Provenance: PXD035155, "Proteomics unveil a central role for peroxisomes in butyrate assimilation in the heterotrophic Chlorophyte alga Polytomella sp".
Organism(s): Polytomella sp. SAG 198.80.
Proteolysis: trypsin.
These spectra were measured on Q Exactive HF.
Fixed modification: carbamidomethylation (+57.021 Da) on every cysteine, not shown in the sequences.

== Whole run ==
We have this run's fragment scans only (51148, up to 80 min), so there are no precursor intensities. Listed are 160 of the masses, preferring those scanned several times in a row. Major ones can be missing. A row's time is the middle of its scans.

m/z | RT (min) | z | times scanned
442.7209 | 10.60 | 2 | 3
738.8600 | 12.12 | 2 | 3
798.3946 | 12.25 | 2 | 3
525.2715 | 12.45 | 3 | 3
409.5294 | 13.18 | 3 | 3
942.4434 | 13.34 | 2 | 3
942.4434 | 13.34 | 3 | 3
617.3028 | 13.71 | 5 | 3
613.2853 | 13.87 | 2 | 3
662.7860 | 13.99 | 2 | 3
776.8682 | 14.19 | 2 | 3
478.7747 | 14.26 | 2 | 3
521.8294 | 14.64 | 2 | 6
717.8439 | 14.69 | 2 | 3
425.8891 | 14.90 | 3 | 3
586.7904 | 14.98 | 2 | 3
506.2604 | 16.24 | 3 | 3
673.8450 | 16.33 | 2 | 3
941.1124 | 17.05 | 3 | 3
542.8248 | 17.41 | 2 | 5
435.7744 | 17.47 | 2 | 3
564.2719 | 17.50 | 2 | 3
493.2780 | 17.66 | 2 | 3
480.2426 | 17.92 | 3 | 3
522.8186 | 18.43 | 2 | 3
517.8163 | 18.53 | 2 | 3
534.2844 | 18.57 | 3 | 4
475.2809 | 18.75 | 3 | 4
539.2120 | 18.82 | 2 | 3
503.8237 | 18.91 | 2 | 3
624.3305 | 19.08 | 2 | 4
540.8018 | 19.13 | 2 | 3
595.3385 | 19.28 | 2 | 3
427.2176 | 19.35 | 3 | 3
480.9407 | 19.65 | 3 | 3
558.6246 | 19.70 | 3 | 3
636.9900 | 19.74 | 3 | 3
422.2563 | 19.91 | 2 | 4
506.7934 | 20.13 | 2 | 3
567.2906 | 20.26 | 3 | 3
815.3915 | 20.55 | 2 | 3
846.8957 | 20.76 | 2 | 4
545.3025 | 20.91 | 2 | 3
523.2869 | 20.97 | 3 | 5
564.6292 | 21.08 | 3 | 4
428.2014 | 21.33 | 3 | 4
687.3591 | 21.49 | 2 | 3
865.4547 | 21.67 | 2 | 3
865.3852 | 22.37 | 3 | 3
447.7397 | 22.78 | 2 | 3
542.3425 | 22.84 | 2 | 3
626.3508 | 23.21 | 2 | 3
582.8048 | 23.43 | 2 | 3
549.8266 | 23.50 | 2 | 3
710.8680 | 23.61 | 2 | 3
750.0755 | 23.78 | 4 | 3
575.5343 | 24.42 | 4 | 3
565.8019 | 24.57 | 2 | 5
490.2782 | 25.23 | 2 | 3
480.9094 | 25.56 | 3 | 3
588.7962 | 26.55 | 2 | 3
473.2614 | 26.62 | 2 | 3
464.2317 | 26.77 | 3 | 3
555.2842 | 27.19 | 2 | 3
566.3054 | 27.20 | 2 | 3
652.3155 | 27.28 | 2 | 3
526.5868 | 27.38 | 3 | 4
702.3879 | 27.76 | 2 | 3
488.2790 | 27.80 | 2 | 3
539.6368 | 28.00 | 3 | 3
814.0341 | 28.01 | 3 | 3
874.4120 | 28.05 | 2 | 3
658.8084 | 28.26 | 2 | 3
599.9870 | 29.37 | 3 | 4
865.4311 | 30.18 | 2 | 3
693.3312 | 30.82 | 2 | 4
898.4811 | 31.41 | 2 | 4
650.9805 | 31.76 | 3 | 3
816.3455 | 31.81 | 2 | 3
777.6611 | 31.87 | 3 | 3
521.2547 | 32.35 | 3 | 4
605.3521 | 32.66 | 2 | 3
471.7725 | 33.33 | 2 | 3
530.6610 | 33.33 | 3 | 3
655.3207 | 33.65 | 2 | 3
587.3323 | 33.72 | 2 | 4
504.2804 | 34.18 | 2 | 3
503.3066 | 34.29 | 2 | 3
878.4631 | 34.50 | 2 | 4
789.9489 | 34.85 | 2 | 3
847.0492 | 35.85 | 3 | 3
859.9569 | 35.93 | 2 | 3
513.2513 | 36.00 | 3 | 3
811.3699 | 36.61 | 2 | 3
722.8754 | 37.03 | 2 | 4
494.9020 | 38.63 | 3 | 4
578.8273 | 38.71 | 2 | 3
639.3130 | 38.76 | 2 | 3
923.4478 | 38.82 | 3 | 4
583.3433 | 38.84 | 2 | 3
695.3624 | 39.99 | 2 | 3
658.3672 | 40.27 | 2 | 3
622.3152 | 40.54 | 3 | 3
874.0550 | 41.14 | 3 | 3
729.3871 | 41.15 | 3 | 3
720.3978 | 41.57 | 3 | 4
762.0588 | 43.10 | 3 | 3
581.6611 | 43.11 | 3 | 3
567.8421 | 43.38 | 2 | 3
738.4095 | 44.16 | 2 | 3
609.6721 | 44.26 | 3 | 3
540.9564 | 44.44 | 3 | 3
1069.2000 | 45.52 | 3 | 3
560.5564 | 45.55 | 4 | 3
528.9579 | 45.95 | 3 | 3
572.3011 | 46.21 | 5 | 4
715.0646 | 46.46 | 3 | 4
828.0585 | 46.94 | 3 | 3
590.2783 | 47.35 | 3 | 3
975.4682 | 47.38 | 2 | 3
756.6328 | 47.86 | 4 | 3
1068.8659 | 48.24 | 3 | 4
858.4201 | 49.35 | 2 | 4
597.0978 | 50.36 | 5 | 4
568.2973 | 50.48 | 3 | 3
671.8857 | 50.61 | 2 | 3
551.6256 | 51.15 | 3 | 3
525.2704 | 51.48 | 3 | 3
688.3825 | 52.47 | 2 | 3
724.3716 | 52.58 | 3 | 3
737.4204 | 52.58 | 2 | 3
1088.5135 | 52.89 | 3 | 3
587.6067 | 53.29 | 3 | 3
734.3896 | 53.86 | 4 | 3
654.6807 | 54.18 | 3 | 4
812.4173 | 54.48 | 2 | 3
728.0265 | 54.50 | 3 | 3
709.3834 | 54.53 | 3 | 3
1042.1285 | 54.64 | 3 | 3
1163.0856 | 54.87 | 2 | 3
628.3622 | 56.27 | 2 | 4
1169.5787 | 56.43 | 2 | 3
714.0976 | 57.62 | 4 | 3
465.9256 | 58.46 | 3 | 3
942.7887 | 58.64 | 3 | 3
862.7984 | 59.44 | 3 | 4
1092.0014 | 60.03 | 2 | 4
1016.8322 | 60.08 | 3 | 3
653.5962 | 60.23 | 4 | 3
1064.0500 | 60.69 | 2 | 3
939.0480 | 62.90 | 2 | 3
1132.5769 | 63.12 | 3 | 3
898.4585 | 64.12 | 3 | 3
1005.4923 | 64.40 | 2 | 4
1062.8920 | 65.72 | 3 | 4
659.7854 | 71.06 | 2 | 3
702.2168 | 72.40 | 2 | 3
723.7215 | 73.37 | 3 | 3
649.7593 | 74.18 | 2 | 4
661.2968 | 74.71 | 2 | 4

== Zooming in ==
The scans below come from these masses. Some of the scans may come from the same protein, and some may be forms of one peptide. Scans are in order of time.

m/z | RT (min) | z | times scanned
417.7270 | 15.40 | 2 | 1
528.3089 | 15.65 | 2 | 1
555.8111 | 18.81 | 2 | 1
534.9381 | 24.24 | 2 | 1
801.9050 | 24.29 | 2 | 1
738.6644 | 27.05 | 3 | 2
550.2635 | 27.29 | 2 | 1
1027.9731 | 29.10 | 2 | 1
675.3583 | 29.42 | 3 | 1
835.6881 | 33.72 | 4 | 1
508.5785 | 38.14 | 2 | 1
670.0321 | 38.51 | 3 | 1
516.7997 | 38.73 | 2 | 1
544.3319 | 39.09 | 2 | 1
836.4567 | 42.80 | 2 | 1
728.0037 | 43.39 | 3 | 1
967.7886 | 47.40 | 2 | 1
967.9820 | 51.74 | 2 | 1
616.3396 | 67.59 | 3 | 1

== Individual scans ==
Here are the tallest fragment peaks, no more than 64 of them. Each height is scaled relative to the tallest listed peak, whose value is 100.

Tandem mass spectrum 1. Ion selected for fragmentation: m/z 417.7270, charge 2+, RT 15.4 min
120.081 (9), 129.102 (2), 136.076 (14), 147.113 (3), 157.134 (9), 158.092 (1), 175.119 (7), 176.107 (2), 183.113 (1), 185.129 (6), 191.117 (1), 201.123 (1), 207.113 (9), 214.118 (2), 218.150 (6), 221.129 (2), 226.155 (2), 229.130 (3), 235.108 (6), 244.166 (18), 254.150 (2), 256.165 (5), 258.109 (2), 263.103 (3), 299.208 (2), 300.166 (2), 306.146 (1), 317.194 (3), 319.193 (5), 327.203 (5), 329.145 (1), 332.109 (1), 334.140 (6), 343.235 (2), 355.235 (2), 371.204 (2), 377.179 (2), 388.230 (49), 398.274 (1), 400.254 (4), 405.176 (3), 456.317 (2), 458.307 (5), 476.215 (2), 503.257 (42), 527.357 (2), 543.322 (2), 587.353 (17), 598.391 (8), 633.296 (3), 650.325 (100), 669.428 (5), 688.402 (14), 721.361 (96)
Fragment assignments: [(120.081, "F immonium"), (157.134, "a2"), (158.092, "y1-17"), (175.119, "y1"), (185.129, "b2"), (214.118, "int. AAA"), (229.130, "y2-17"), (235.108, "int. FD-28"), (258.109, "int. DAA"), (263.103, "int. FD"), (300.166, "y3-17"), (317.194, "y3"), (329.145, "int. DAAA"), (334.140, "int. AFD"), (371.204, "y4-17"), (388.230, "y4"), (405.176, "int. AFDA"), (503.257, "y5"), (633.296, "y6-17"), (650.325, "y6"), (721.361, "y7")]
Peptide: IAFDAAAR
Est. probability: 99%
Other possibilities: none found

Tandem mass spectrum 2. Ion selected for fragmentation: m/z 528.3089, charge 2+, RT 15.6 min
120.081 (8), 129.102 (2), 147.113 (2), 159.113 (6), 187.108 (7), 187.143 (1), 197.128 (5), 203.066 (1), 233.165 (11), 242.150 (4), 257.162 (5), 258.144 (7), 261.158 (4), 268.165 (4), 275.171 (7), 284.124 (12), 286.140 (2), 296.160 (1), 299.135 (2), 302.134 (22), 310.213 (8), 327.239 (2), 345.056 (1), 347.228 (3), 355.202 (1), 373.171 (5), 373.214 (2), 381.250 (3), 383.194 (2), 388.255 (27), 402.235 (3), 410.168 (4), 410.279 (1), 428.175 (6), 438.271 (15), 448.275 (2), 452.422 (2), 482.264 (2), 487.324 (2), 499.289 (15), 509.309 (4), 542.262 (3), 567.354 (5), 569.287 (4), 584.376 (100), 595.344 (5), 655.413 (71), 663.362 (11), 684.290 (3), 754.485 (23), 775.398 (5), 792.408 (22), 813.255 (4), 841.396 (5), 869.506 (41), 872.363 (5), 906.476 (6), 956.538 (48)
Fragment assignments: [(129.102, "y1-18"), (147.113, "y1"), (159.113, "a2"), (187.108, "b2"), (197.128, "int. PV"), (203.066, "int. SD"), (242.150, "int. LQ"), (257.162, "y2-18"), (258.144, "y2-17"), (268.165, "int. VAP"), (275.171, "y2"), (284.124, "b3-18"), (286.140, "int. DVA"), (302.134, "b3"), (310.213, "int. PVL"), (373.171, "int. SDVA"), (381.250, "int. APVL"), (383.194, "b4-18"), (388.255, "y3"), (438.271, "int. PVLQ"), (487.324, "y4"), (567.354, "y5-17"), (569.287, "b6"), (584.376, "y5"), (655.413, "y6"), (754.485, "y7"), (869.506, "y8"), (956.538, "y9")]
Peptide: VSDVAPVLQK
Est. probability: 99%
Other possibilities: none found
Probably mixed in: FLEGSATISK, charge 2, m/z 526.79; its peaks: b2 261.158, y3 347.228, y4 448.275, y7 663.362, y8 792.408

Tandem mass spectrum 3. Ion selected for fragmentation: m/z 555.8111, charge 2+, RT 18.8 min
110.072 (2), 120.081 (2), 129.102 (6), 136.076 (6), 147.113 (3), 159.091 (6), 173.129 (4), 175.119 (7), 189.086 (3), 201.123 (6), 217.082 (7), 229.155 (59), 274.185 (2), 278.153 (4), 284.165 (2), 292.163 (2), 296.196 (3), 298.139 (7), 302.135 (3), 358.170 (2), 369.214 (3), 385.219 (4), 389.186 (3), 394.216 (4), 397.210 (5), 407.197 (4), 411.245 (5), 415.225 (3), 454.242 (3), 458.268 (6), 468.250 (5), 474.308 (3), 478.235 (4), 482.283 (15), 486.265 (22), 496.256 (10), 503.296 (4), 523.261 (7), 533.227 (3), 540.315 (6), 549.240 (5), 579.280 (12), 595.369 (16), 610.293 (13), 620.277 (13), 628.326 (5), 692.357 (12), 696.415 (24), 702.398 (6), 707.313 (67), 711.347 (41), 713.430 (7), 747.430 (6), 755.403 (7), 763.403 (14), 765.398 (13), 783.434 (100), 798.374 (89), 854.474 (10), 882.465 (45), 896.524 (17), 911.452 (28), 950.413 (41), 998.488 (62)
Fragment assignments: [(229.155, "y2"), (292.163, "b7^2+"), (415.225, "b5"), (458.268, "a6"), (468.250, "b6-18"), (486.265, "b6"), (854.474, "a10"), (882.465, "b10")]
Peptide: KSAAGAPEAVPL
Est. probability: 60%
Other possibilities: none found
Probably mixed in: ISISTSGGSFR, charge 2, m/z 556.29; its peaks: y1 175.119, b2 201.123, y5 523.261, y6 610.293, y8 798.374, y9 911.452, y10 998.488

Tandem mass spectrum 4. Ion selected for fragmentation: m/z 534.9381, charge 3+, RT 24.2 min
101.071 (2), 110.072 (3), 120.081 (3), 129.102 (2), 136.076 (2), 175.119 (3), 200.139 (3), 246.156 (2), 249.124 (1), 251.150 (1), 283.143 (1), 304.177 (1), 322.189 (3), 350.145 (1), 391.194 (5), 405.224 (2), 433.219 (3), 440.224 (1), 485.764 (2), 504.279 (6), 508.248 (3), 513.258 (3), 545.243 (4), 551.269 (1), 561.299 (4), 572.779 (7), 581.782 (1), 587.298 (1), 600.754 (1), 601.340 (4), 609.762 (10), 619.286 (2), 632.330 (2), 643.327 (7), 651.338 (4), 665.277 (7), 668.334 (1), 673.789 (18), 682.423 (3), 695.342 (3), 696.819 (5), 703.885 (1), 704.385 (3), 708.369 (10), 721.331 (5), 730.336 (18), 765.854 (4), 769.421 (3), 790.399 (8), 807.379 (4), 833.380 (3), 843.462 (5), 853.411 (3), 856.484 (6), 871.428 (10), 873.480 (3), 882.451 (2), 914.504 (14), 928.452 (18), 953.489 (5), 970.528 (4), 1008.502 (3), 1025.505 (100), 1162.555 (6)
Fragment assignments: [(101.071, "a2"), (110.072, "H immonium"), (120.081, "F immonium"), (136.076, "Y immonium"), (175.119, "y1"), (251.150, "int. IH"), (322.189, "int. AIH"), (391.194, "y3"), (405.224, "int. IHPG"), (504.279, "y4"), (513.258, "y9^2+"), (572.779, "y10-18^2+"), (581.782, "y10^2+"), (651.338, "y5"), (708.369, "y6"), (853.411, "y7-18"), (871.428, "y7"), (928.452, "y8"), (1025.505, "y9"), (1162.555, "y10")]
Peptide: GAQAIHPGYGFLSER
Est. probability: 99%
Other possibilities: none found

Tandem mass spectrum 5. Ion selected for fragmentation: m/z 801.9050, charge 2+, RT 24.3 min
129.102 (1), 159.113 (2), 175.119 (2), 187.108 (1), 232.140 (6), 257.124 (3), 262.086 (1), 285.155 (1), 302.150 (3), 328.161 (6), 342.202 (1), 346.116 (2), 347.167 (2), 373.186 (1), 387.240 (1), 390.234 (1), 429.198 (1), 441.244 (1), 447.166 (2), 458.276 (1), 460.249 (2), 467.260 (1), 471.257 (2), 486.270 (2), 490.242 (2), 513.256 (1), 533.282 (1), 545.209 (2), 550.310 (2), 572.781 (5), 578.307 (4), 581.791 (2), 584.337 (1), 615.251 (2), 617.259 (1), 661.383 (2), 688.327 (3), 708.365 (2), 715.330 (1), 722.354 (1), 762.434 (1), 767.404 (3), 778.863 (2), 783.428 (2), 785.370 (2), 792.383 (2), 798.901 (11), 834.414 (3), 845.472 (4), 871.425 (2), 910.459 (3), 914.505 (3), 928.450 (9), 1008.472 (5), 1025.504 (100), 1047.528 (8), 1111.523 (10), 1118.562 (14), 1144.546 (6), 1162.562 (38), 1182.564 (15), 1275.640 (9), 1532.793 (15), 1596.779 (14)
Same neutral mass as scan 4, at another charge and at about the same time. The peaks in common include scan 4's y1, y6, y7, y8, y9, y9^2+ and y10.
Fragment assignments: [(175.119, "y1"), (257.124, "b3"), (328.161, "b4"), (373.186, "y3-18"), (441.244, "b5"), (486.270, "y4-18"), (513.256, "y9^2+"), (550.310, "a6"), (572.781, "y10-18^2+"), (578.307, "b6"), (708.365, "y6"), (871.425, "y7"), (928.450, "y8"), (1008.472, "y9-17"), (1025.504, "y9"), (1144.546, "y10-18"), (1162.562, "y10"), (1275.640, "y11")]
Peptide: GAQAIHPGYGFLSER
Est. probability: 99%
Other possibilities: none found

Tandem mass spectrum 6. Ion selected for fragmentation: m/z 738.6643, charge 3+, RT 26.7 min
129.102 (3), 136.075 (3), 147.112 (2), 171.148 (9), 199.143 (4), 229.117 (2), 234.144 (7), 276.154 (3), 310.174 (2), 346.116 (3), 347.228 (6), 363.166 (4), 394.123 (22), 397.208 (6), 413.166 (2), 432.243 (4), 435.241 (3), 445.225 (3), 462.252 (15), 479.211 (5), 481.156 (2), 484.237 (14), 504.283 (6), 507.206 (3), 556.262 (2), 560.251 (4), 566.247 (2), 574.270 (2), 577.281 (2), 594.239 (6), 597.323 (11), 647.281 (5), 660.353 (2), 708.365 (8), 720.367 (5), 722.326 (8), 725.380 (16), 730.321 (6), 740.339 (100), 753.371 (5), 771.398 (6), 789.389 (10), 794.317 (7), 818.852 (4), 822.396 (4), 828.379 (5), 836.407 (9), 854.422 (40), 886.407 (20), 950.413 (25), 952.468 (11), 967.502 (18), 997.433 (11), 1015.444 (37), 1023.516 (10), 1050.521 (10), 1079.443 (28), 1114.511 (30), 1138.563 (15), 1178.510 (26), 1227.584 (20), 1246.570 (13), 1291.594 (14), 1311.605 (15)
Fragment assignments: [(129.102, "y1-18"), (136.075, "Y immonium"), (147.112, "y1"), (171.148, "a2"), (199.143, "b2"), (310.174, "b3-18"), (346.116, "int. GCQ"), (397.208, "b4-18"), (479.211, "int. VESY"), (560.251, "y4"), (647.281, "y5"), (794.317, "y6"), (818.852, "y14^2+"), (886.407, "y8-64"), (950.413, "y8"), (1015.444, "y9-64"), (1079.443, "y9"), (1114.511, "y10-64"), (1178.510, "y10"), (1246.570, "b11-18"), (1291.594, "y11")]
Peptide: VVESYGCQLVEGVM[Oxidation]SHEM[Oxidation]K
Est. probability: 99%
Other possibilities: none found

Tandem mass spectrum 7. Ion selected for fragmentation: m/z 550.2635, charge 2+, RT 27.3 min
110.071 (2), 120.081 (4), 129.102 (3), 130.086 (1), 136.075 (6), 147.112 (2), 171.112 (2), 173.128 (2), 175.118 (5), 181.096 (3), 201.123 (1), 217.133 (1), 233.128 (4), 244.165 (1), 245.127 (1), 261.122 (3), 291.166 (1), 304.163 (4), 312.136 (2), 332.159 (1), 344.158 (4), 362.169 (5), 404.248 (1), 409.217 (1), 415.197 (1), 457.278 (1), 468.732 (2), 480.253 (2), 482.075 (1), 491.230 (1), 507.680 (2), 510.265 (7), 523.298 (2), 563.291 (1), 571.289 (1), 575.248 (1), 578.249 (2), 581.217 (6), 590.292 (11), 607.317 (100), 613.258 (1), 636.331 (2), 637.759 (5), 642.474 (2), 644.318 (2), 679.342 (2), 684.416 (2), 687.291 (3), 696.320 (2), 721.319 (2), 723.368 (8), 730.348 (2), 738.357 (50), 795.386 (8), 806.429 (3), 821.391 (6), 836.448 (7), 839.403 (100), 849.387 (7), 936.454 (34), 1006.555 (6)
Fragment assignments: [(120.081, "F immonium"), (136.075, "Y immonium"), (175.118, "y1"), (217.133, "int. PF-28"), (233.128, "a2"), (245.127, "int. PF"), (261.122, "b2"), (304.163, "y5^2+"), (332.159, "int. PFS"), (344.158, "b3-18"), (362.169, "b3"), (468.732, "y8^2+"), (510.265, "y4"), (590.292, "y5-17"), (607.317, "y5"), (738.357, "y6"), (821.391, "y7-18"), (839.403, "y7"), (936.454, "y8")]
Peptide: YPTMPFSTR
Est. probability: 99%
Other possibilities: none found

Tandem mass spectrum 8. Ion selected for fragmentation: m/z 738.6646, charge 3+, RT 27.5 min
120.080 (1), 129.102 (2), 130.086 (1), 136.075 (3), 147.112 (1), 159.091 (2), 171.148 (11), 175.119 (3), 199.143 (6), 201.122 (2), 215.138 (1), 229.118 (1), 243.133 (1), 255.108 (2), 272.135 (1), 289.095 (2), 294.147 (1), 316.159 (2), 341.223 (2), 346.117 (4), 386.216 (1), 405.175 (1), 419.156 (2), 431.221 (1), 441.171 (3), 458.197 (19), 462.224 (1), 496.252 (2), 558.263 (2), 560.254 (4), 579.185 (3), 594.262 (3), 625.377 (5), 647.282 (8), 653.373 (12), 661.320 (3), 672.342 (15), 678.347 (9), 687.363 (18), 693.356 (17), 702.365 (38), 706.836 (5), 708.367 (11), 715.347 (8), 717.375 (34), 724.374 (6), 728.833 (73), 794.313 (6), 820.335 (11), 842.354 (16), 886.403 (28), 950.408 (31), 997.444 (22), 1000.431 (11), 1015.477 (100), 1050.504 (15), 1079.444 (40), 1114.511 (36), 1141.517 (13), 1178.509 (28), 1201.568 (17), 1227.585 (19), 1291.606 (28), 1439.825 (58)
The same precursor as scan 6. Recurring here: scan 6's y1, y4, y5, y6, y8, y9, y10 and y11.
Fragment assignments: [(129.102, "y1-18"), (130.086, "y1-17"), (136.075, "Y immonium"), (147.112, "y1"), (171.148, "a2"), (199.143, "b2"), (294.147, "y2"), (346.117, "int. GCQ"), (405.175, "y3-18"), (496.252, "y4-64"), (560.254, "y4"), (647.282, "y5"), (794.313, "y6"), (886.403, "y8-64"), (950.408, "y8"), (1079.444, "y9"), (1114.511, "y10-64"), (1178.509, "y10"), (1291.606, "y11")]
Peptide: VVESYGCQLVEGVM[Oxidation]SHEM[Oxidation]K
Est. probability: 99%
Other possibilities: none found

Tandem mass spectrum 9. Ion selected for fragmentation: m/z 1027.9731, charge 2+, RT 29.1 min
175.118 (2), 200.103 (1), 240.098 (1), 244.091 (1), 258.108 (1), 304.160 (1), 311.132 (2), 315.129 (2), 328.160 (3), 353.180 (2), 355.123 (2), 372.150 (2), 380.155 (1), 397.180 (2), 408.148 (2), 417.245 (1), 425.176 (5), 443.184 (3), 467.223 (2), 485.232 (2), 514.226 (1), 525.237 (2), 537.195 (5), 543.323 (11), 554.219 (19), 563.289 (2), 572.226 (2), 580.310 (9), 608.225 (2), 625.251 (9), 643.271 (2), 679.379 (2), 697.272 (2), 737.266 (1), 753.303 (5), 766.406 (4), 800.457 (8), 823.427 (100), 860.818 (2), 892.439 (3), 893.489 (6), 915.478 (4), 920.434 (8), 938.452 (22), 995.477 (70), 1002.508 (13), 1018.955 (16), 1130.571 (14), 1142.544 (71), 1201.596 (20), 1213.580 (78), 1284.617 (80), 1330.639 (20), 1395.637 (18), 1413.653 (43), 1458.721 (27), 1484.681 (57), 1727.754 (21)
Fragment assignments: [(175.118, "y1"), (200.103, "b2"), (244.091, "int. NE"), (304.160, "y2"), (311.132, "b3-17"), (315.129, "int. NEA"), (328.160, "b3"), (372.150, "int. QNE"), (417.245, "y3"), (425.176, "b4-17"), (443.184, "int. AQNE"), (554.219, "b5-17"), (580.310, "y4"), (625.251, "b6-17"), (679.379, "y5"), (753.303, "b7-18"), (766.406, "y6"), (823.427, "y7"), (920.434, "y8-18"), (938.452, "y8"), (995.477, "y9"), (1018.955, "p-18^2+"), (1142.544, "y10"), (1213.580, "y11"), (1284.617, "y12"), (1395.637, "y13-18"), (1413.653, "y13"), (1484.681, "y14")]
Peptide: QAQNEAEAAFGN[Deamidated]GSVYIER
Est. probability: 99%
Other possibilities: none found

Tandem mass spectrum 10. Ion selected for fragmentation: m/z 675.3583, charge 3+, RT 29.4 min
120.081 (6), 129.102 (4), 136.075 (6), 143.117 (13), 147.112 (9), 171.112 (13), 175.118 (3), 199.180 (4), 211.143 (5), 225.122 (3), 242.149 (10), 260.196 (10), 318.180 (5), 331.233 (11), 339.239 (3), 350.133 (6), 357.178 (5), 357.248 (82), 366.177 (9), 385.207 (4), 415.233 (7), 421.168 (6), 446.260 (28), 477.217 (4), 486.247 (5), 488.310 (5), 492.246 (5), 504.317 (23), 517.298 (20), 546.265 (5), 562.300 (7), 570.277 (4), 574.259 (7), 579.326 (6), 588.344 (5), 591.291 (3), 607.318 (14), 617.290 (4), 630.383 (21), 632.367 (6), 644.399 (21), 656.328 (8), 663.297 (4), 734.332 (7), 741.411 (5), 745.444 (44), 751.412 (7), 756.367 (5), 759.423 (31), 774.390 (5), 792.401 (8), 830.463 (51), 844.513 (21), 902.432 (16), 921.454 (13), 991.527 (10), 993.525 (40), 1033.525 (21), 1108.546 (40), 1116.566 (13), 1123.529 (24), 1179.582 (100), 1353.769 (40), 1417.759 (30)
Fragment assignments: [(129.102, "y1-18"), (147.112, "y1"), (225.122, "b2-17"), (242.149, "b2"), (260.196, "y2"), (488.310, "y4"), (579.326, "a5"), (607.318, "b5"), (644.399, "y6"), (745.444, "y7"), (844.513, "y8"), (1033.525, "b9"), (1116.566, "b10-64"), (1417.759, "y13")]
Peptide: IQVEHPVTEM[Oxidation]VTGVDLIK
Est. probability: 99%
Other possibilities: none found

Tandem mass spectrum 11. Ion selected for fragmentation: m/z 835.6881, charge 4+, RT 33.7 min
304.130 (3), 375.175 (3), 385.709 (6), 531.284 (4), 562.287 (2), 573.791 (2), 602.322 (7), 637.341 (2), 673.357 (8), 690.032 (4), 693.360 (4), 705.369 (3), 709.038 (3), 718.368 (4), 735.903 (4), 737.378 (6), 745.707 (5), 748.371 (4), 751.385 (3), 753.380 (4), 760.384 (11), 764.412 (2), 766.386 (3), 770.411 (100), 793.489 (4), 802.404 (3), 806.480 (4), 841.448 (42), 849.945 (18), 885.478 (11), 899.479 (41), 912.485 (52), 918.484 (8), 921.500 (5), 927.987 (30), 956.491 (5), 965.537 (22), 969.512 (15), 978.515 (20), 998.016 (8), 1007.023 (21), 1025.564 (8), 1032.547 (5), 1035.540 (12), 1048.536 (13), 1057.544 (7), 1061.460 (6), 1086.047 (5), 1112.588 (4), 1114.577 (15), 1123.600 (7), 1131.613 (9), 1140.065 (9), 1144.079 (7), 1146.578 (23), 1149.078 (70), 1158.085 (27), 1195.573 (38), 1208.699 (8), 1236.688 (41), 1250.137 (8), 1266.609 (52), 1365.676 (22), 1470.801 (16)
Fragment assignments: [(385.709, "y8^2+"), (531.284, "y5"), (602.322, "y6"), (673.357, "y7"), (705.369, "b23^3+"), (735.903, "b14^2+"), (753.380, "y8-17"), (764.412, "b15^2+"), (770.411, "y8"), (793.489, "b7"), (841.448, "y9"), (849.945, "b18^2+"), (899.479, "b19^2+"), (912.485, "y10"), (927.987, "b20^2+"), (965.537, "b9"), (969.512, "b21-18^2+"), (978.515, "b21^2+"), (998.016, "b22-18^2+"), (1007.023, "b22^2+"), (1025.564, "y11"), (1048.536, "b23-18^2+"), (1057.544, "b23^2+"), (1114.577, "b25^2+"), (1123.600, "b11"), (1149.078, "b26-18^2+"), (1158.085, "b26^2+"), (1208.699, "a12"), (1236.688, "b12"), (1250.137, "b28^2+"), (1470.801, "b14")]
Peptide: DVVRPLIGDGTLPHGGGGVGTGTGGSLAAPAAGEIGR
Est. probability: 99%
Other possibilities: none found

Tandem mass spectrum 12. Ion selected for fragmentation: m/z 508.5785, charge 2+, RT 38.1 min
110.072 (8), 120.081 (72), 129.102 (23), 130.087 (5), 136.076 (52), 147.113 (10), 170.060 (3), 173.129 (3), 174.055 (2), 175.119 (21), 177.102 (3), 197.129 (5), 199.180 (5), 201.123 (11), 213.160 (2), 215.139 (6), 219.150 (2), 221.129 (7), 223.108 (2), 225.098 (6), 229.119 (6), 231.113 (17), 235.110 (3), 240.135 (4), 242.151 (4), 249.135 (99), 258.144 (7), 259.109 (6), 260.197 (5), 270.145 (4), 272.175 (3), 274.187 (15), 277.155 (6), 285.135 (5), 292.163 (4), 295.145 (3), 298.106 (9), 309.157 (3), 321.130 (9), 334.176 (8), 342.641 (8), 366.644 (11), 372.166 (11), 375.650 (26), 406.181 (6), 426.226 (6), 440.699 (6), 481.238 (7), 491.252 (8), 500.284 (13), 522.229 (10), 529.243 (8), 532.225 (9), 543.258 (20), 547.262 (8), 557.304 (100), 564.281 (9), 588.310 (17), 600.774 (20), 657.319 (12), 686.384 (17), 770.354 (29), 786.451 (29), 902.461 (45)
Fragment assignments: none
Peptide: none found

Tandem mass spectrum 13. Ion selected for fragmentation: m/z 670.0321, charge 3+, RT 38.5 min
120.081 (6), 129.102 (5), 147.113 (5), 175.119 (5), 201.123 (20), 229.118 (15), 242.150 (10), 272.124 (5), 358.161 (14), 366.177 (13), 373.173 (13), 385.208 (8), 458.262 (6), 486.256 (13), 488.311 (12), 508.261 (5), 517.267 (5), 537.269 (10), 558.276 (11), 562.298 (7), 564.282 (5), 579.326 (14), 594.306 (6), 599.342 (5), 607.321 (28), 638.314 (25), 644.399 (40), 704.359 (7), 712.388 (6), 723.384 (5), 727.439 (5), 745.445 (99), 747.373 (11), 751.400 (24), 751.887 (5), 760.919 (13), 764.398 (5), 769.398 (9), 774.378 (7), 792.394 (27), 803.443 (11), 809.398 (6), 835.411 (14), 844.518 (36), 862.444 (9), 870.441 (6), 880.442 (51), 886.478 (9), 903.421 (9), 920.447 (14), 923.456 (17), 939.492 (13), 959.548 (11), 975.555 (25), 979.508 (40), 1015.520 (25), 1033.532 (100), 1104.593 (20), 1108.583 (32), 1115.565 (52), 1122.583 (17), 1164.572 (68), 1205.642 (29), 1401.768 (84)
Compared with scan 10, the neutral mass is about 15.98 Da lighter. Shared peaks include that scan's b2, b5, b9, y1, y4, y6, y7 and y8. Moved by the same mass: scan 10's y13 to 1401.768.
Fragment assignments: [(129.102, "y1-18"), (147.113, "y1"), (201.123, "int. VT"), (229.118, "int. VE"), (242.150, "b2"), (272.124, "int. GVD"), (366.177, "int. VEH"), (373.173, "int. TGVD"), (385.208, "int. GVDL"), (488.311, "y4"), (508.261, "b9-18^2+"), (517.267, "b9^2+"), (579.326, "a5"), (607.321, "b5"), (644.399, "y6"), (727.439, "y7-18"), (745.445, "y7"), (751.887, "b14-18^2+"), (803.443, "b7"), (809.398, "b15-18^2+"), (844.518, "y8"), (886.478, "b8-18"), (939.492, "y17-17^2+"), (975.555, "y9"), (1015.520, "b9-18"), (1033.532, "b9"), (1104.593, "y10"), (1164.572, "b10"), (1205.642, "y11"), (1401.768, "y13")]
Peptide: IQVEHPVTEMVTGVDLIK
Est. probability: 99%
Other possibilities: none found

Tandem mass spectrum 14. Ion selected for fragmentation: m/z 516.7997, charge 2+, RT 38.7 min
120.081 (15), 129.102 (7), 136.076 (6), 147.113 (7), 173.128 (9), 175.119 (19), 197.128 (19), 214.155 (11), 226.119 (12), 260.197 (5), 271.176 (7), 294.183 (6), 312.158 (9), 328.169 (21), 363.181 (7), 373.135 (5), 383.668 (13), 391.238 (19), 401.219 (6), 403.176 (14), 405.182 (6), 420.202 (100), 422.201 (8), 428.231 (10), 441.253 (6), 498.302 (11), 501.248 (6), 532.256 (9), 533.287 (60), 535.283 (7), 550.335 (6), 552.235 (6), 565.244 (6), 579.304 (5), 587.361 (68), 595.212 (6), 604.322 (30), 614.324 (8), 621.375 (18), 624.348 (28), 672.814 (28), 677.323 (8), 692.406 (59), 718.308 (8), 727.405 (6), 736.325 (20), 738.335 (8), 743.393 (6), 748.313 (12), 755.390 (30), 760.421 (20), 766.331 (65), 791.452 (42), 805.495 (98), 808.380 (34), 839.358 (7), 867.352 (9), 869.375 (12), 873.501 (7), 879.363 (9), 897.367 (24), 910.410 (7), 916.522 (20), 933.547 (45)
Fragment assignments: [(120.081, "F immonium"), (129.102, "y1-18"), (147.113, "y1"), (214.155, "a2"), (260.197, "y2"), (271.176, "a3"), (294.183, "y5^2+"), (328.169, "int. PVM"), (391.238, "y3"), (401.219, "int. GFPV"), (428.231, "b4-18"), (441.253, "int. PVMI"), (587.361, "y5"), (624.348, "b6-18"), (755.390, "b7-18"), (791.452, "y7")]
Peptide: QIGFPVMIK
Est. probability: 99%
Other possibilities: none found

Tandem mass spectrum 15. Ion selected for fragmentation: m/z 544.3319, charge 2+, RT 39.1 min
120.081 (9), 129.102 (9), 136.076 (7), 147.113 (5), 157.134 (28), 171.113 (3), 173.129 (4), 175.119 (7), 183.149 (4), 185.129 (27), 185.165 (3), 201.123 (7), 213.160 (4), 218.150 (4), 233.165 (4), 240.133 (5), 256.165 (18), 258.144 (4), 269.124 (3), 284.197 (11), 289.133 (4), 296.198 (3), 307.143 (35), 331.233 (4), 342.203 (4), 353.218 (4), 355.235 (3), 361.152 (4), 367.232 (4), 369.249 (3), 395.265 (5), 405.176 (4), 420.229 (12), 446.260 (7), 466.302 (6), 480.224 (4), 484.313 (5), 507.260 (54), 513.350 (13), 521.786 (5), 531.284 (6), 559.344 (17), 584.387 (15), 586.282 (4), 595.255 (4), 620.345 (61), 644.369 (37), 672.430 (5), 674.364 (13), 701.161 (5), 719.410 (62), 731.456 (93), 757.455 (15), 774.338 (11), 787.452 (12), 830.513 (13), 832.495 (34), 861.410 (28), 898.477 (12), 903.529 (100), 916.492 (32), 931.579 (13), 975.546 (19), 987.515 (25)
Fragment assignments: [(129.102, "y1-18"), (147.113, "y1"), (157.134, "a2"), (173.129, "int. IS-28"), (185.129, "b2"), (185.165, "int. LV-28"), (201.123, "int. IS"), (213.160, "int. LV"), (256.165, "b3"), (284.197, "int. ALV"), (289.133, "y2-18"), (307.143, "y2"), (361.152, "int. SLC"), (369.249, "b4"), (420.229, "y3"), (507.260, "y4"), (620.345, "y5"), (719.410, "y6"), (832.495, "y7"), (903.529, "y8")]
Peptide: AIALVISLCK
Est. probability: 99%
Other possibilities: none found

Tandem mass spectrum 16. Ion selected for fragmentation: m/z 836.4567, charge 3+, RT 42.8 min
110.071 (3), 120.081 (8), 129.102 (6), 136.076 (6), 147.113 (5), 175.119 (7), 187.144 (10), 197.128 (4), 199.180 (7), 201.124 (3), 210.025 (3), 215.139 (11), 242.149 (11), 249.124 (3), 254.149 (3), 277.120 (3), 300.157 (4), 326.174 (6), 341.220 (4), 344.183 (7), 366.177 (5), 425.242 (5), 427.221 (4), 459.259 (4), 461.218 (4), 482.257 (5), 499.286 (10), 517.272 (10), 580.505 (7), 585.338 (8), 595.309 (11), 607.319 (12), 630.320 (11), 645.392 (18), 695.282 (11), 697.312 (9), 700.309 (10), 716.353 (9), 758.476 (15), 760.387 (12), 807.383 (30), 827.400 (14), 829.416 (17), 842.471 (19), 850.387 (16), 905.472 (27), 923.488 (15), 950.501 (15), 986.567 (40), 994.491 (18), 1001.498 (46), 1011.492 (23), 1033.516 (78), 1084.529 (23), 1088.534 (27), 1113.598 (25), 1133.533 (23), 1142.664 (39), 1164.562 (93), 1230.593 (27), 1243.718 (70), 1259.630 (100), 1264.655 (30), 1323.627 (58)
Fragment assignments: [(110.071, "H immonium"), (129.102, "y1-18"), (147.113, "y1"), (242.149, "b2"), (341.220, "b3"), (344.183, "b6-17^2+"), (366.177, "int. VEH"), (427.221, "int. PVTE"), (499.286, "y4-18"), (517.272, "b9^2+"), (607.319, "b5"), (645.392, "y5"), (758.476, "y6"), (1033.516, "b9"), (1142.664, "y10"), (1164.562, "b10"), (1243.718, "y11")]
Peptide: IQVEHPVTEMVTGVDLIKEQIK selected as M+1
Est. probability: 90%
Other possibilities: none found

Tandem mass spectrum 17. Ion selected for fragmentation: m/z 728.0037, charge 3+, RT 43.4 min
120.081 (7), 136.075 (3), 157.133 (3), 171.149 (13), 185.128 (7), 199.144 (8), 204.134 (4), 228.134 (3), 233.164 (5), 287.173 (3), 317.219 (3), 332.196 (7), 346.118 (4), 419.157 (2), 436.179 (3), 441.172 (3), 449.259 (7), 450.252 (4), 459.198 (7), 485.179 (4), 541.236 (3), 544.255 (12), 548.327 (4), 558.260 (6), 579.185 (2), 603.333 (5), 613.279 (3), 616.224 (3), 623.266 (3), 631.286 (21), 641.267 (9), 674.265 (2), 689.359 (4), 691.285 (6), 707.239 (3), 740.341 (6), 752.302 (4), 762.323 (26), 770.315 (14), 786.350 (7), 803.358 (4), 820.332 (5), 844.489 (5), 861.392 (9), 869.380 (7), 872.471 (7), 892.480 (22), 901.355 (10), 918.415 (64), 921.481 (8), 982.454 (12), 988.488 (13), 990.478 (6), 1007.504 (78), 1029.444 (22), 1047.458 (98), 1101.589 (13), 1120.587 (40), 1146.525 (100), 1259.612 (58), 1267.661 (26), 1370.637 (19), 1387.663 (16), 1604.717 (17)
Against scan 6, this peptide measures about 31.98 Da lighter. Shared peaks include that scan's b2. Shifted by that mass: scan 6's y6 to 762.323, y8 to 918.415, y9 to 1047.458, y10 to 1146.525, y11 to 1259.612.
Fragment assignments: [(136.075, "Y immonium"), (171.149, "a2"), (199.144, "b2"), (346.118, "int. GCQ"), (459.198, "int. GCQL"), (485.179, "int. MSHE"), (544.255, "y4"), (613.279, "y5-18"), (631.286, "y5"), (762.323, "y6"), (861.392, "y7"), (918.415, "y8"), (1029.444, "y9-18"), (1047.458, "y9"), (1146.525, "y10"), (1259.612, "y11"), (1370.637, "y12-17"), (1387.663, "y12"), (1604.717, "y14")]
Peptide: VVESYGCQLVEGVMSHEMK
Est. probability: 99%
Other possibilities: none found

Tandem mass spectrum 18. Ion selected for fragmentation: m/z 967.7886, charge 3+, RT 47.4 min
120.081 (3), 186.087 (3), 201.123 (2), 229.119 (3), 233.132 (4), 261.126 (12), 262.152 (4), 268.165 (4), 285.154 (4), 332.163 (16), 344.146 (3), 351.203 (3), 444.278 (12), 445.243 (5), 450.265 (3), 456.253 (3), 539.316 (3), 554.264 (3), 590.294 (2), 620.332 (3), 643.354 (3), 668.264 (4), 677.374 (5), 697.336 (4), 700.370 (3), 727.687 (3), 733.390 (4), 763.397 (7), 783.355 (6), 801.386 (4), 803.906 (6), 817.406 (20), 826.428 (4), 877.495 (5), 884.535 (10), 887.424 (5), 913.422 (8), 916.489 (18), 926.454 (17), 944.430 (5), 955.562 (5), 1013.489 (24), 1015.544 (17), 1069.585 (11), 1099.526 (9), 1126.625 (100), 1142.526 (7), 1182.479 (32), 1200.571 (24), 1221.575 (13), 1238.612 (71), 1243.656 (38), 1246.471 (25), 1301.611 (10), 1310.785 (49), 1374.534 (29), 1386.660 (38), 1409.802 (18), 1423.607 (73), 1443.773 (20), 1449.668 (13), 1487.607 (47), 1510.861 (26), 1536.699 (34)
Fragment assignments: [(120.081, "F immonium"), (201.123, "a2"), (229.119, "b2"), (285.154, "y5-17^2+"), (344.146, "b3"), (643.354, "y6"), (817.406, "y8"), (916.489, "y9"), (1015.544, "y10"), (1243.656, "y12"), (1443.773, "y14"), (1449.668, "p^2+")]
Peptide: VEDAEFEEDEVYSIDIVVSSGEGKPR selected as M+3
Est. probability: 90%
Other possibilities: none found

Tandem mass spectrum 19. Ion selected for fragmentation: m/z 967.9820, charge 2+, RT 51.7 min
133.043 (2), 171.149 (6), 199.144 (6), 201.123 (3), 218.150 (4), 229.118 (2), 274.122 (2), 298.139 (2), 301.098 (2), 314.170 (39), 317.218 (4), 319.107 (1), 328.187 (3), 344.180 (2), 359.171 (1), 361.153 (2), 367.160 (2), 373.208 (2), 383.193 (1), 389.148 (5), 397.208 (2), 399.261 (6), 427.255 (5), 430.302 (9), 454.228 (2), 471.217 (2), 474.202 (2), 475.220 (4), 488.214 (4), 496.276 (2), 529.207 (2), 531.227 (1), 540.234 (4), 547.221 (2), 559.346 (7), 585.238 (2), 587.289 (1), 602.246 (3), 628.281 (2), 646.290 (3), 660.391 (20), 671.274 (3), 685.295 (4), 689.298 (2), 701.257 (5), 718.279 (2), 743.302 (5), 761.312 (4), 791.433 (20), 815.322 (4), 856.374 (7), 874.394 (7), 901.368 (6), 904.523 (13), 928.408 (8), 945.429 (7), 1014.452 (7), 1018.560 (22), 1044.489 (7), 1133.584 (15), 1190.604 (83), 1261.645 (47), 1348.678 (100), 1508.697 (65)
Fragment assignments: [(133.043, "C(cam) immonium"), (171.149, "a2"), (199.144, "b2"), (201.123, "y2-17"), (218.150, "y2"), (229.118, "int. DL"), (274.122, "int. LC"), (301.098, "int. CSA-18"), (314.170, "b3"), (317.218, "y3"), (319.107, "int. CSA"), (328.187, "int. VDL"), (344.180, "int. TEL"), (361.153, "int. LCS"), (389.148, "int. DLC"), (399.261, "a4"), (427.255, "b4"), (430.302, "y4"), (474.202, "int. DNLM"), (475.220, "int. LMTE"), (488.214, "int. VDLC"), (559.346, "y5"), (587.289, "b5"), (660.391, "y6"), (791.433, "y7"), (904.523, "y8"), (1018.560, "y9"), (1133.584, "y10"), (1190.604, "y11"), (1261.645, "y12"), (1348.678, "y13"), (1508.697, "y14")]
Peptide: VVDLCSAGDNLMTELVAK
Est. probability: 99%
Other possibilities: none found

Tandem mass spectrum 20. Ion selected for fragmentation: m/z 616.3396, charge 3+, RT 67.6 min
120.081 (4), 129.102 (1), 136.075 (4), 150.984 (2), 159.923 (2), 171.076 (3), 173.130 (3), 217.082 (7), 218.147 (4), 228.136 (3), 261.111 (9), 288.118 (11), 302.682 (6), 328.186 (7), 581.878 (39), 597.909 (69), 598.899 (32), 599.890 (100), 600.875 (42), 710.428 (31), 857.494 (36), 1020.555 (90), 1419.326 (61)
Fragment assignments: [(120.081, "F immonium"), (136.075, "Y immonium"), (217.082, "b2"), (288.118, "b3"), (328.186, "int. LVD"), (710.428, "y6"), (857.494, "y7"), (1020.555, "y8")]
Peptide: TDALVDLVYFTLAHLR
Est. probability: 90%
Other possibilities: none found

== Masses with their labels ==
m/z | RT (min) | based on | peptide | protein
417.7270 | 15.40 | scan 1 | IAFDAAAR | Peptidase M24 domain-containing protein (A0A7S0V915)
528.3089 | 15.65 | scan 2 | VSDVAPVLQK | Peptidase M24 domain-containing protein (A0A7S0V915)
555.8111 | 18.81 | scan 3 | KSAAGAPEAVPL (uncertain) | Peptidase M24 domain-containing protein (A0A7S0V915), if the peptide is right
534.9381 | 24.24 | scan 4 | GAQAIHPGYGFLSER | Biotin carboxylase (A0A7S0YER7)
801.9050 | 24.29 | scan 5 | GAQAIHPGYGFLSER | Biotin carboxylase (A0A7S0YER7)
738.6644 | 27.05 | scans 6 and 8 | VVESYGCQLVEGVM[Oxidation]SHEM[Oxidation]K | Peptidase M24 domain-containing protein (A0A7S0V915)
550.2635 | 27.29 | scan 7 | YPTMPFSTR | Peptidase M24 domain-containing protein (A0A7S0V915)
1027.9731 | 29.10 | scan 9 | QAQNEAEAAFGN[Deamidated]GSVYIER | Biotin carboxylase (A0A7S0YER7)
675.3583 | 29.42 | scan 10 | IQVEHPVTEM[Oxidation]VTGVDLIK | Biotin carboxylase (A0A7S0YER7)
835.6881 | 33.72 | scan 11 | DVVRPLIGDGTLPHGGGGVGTGTGGSLAAPAAGEIGR | Uncharacterized protein (A0A7S0YKC6)
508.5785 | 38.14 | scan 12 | unknown | -
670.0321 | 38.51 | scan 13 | IQVEHPVTEMVTGVDLIK | Biotin carboxylase (A0A7S0YER7)
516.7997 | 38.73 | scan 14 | QIGFPVMIK | Biotin carboxylase (A0A7S0YER7)
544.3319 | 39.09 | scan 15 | AIALVISLCK | Peptidase M24 domain-containing protein (A0A7S0V915)
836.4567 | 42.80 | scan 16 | IQVEHPVTEMVTGVDLIKEQIK selected as M+1 | Biotin carboxylase (A0A7S0YER7)
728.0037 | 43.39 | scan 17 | VVESYGCQLVEGVMSHEMK | Peptidase M24 domain-containing protein (A0A7S0V915)
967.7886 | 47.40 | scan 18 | VEDAEFEEDEVYSIDIVVSSGEGKPR selected as M+3 | Peptidase M24 domain-containing protein (A0A7S0V915)
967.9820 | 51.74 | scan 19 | VVDLCSAGDNLMTELVAK | Peptidase M24 domain-containing protein (A0A7S0V915)
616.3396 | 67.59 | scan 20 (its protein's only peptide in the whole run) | TDALVDLVYFTLAHLR | GOLD domain-containing protein (A0A7S0VD44) (rests on one peptide)

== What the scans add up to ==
- Scans 1, 2, 6, 7, 8, 15, 17, 18 and 19: 7 peptides of Peptidase M24 domain-containing protein (PPAR00522_LOCUS16240, A0A7S0V915, Polytomella parva). These scans cover residues 34-43, 48-65, 148-155, 163-191, 211-236 and 272-280 of its 388 residues. Scan 3 may belong here too.
- Scans 4, 5, 9, 10, 13, 14 and 16: 5 peptides of Biotin carboxylase (PPAR00522_LOCUS12095, A0A7S0YER7, Polytomella parva). These scans cover residues 114-128, 190-198, 223-241 and 332-353 of its 510 residues.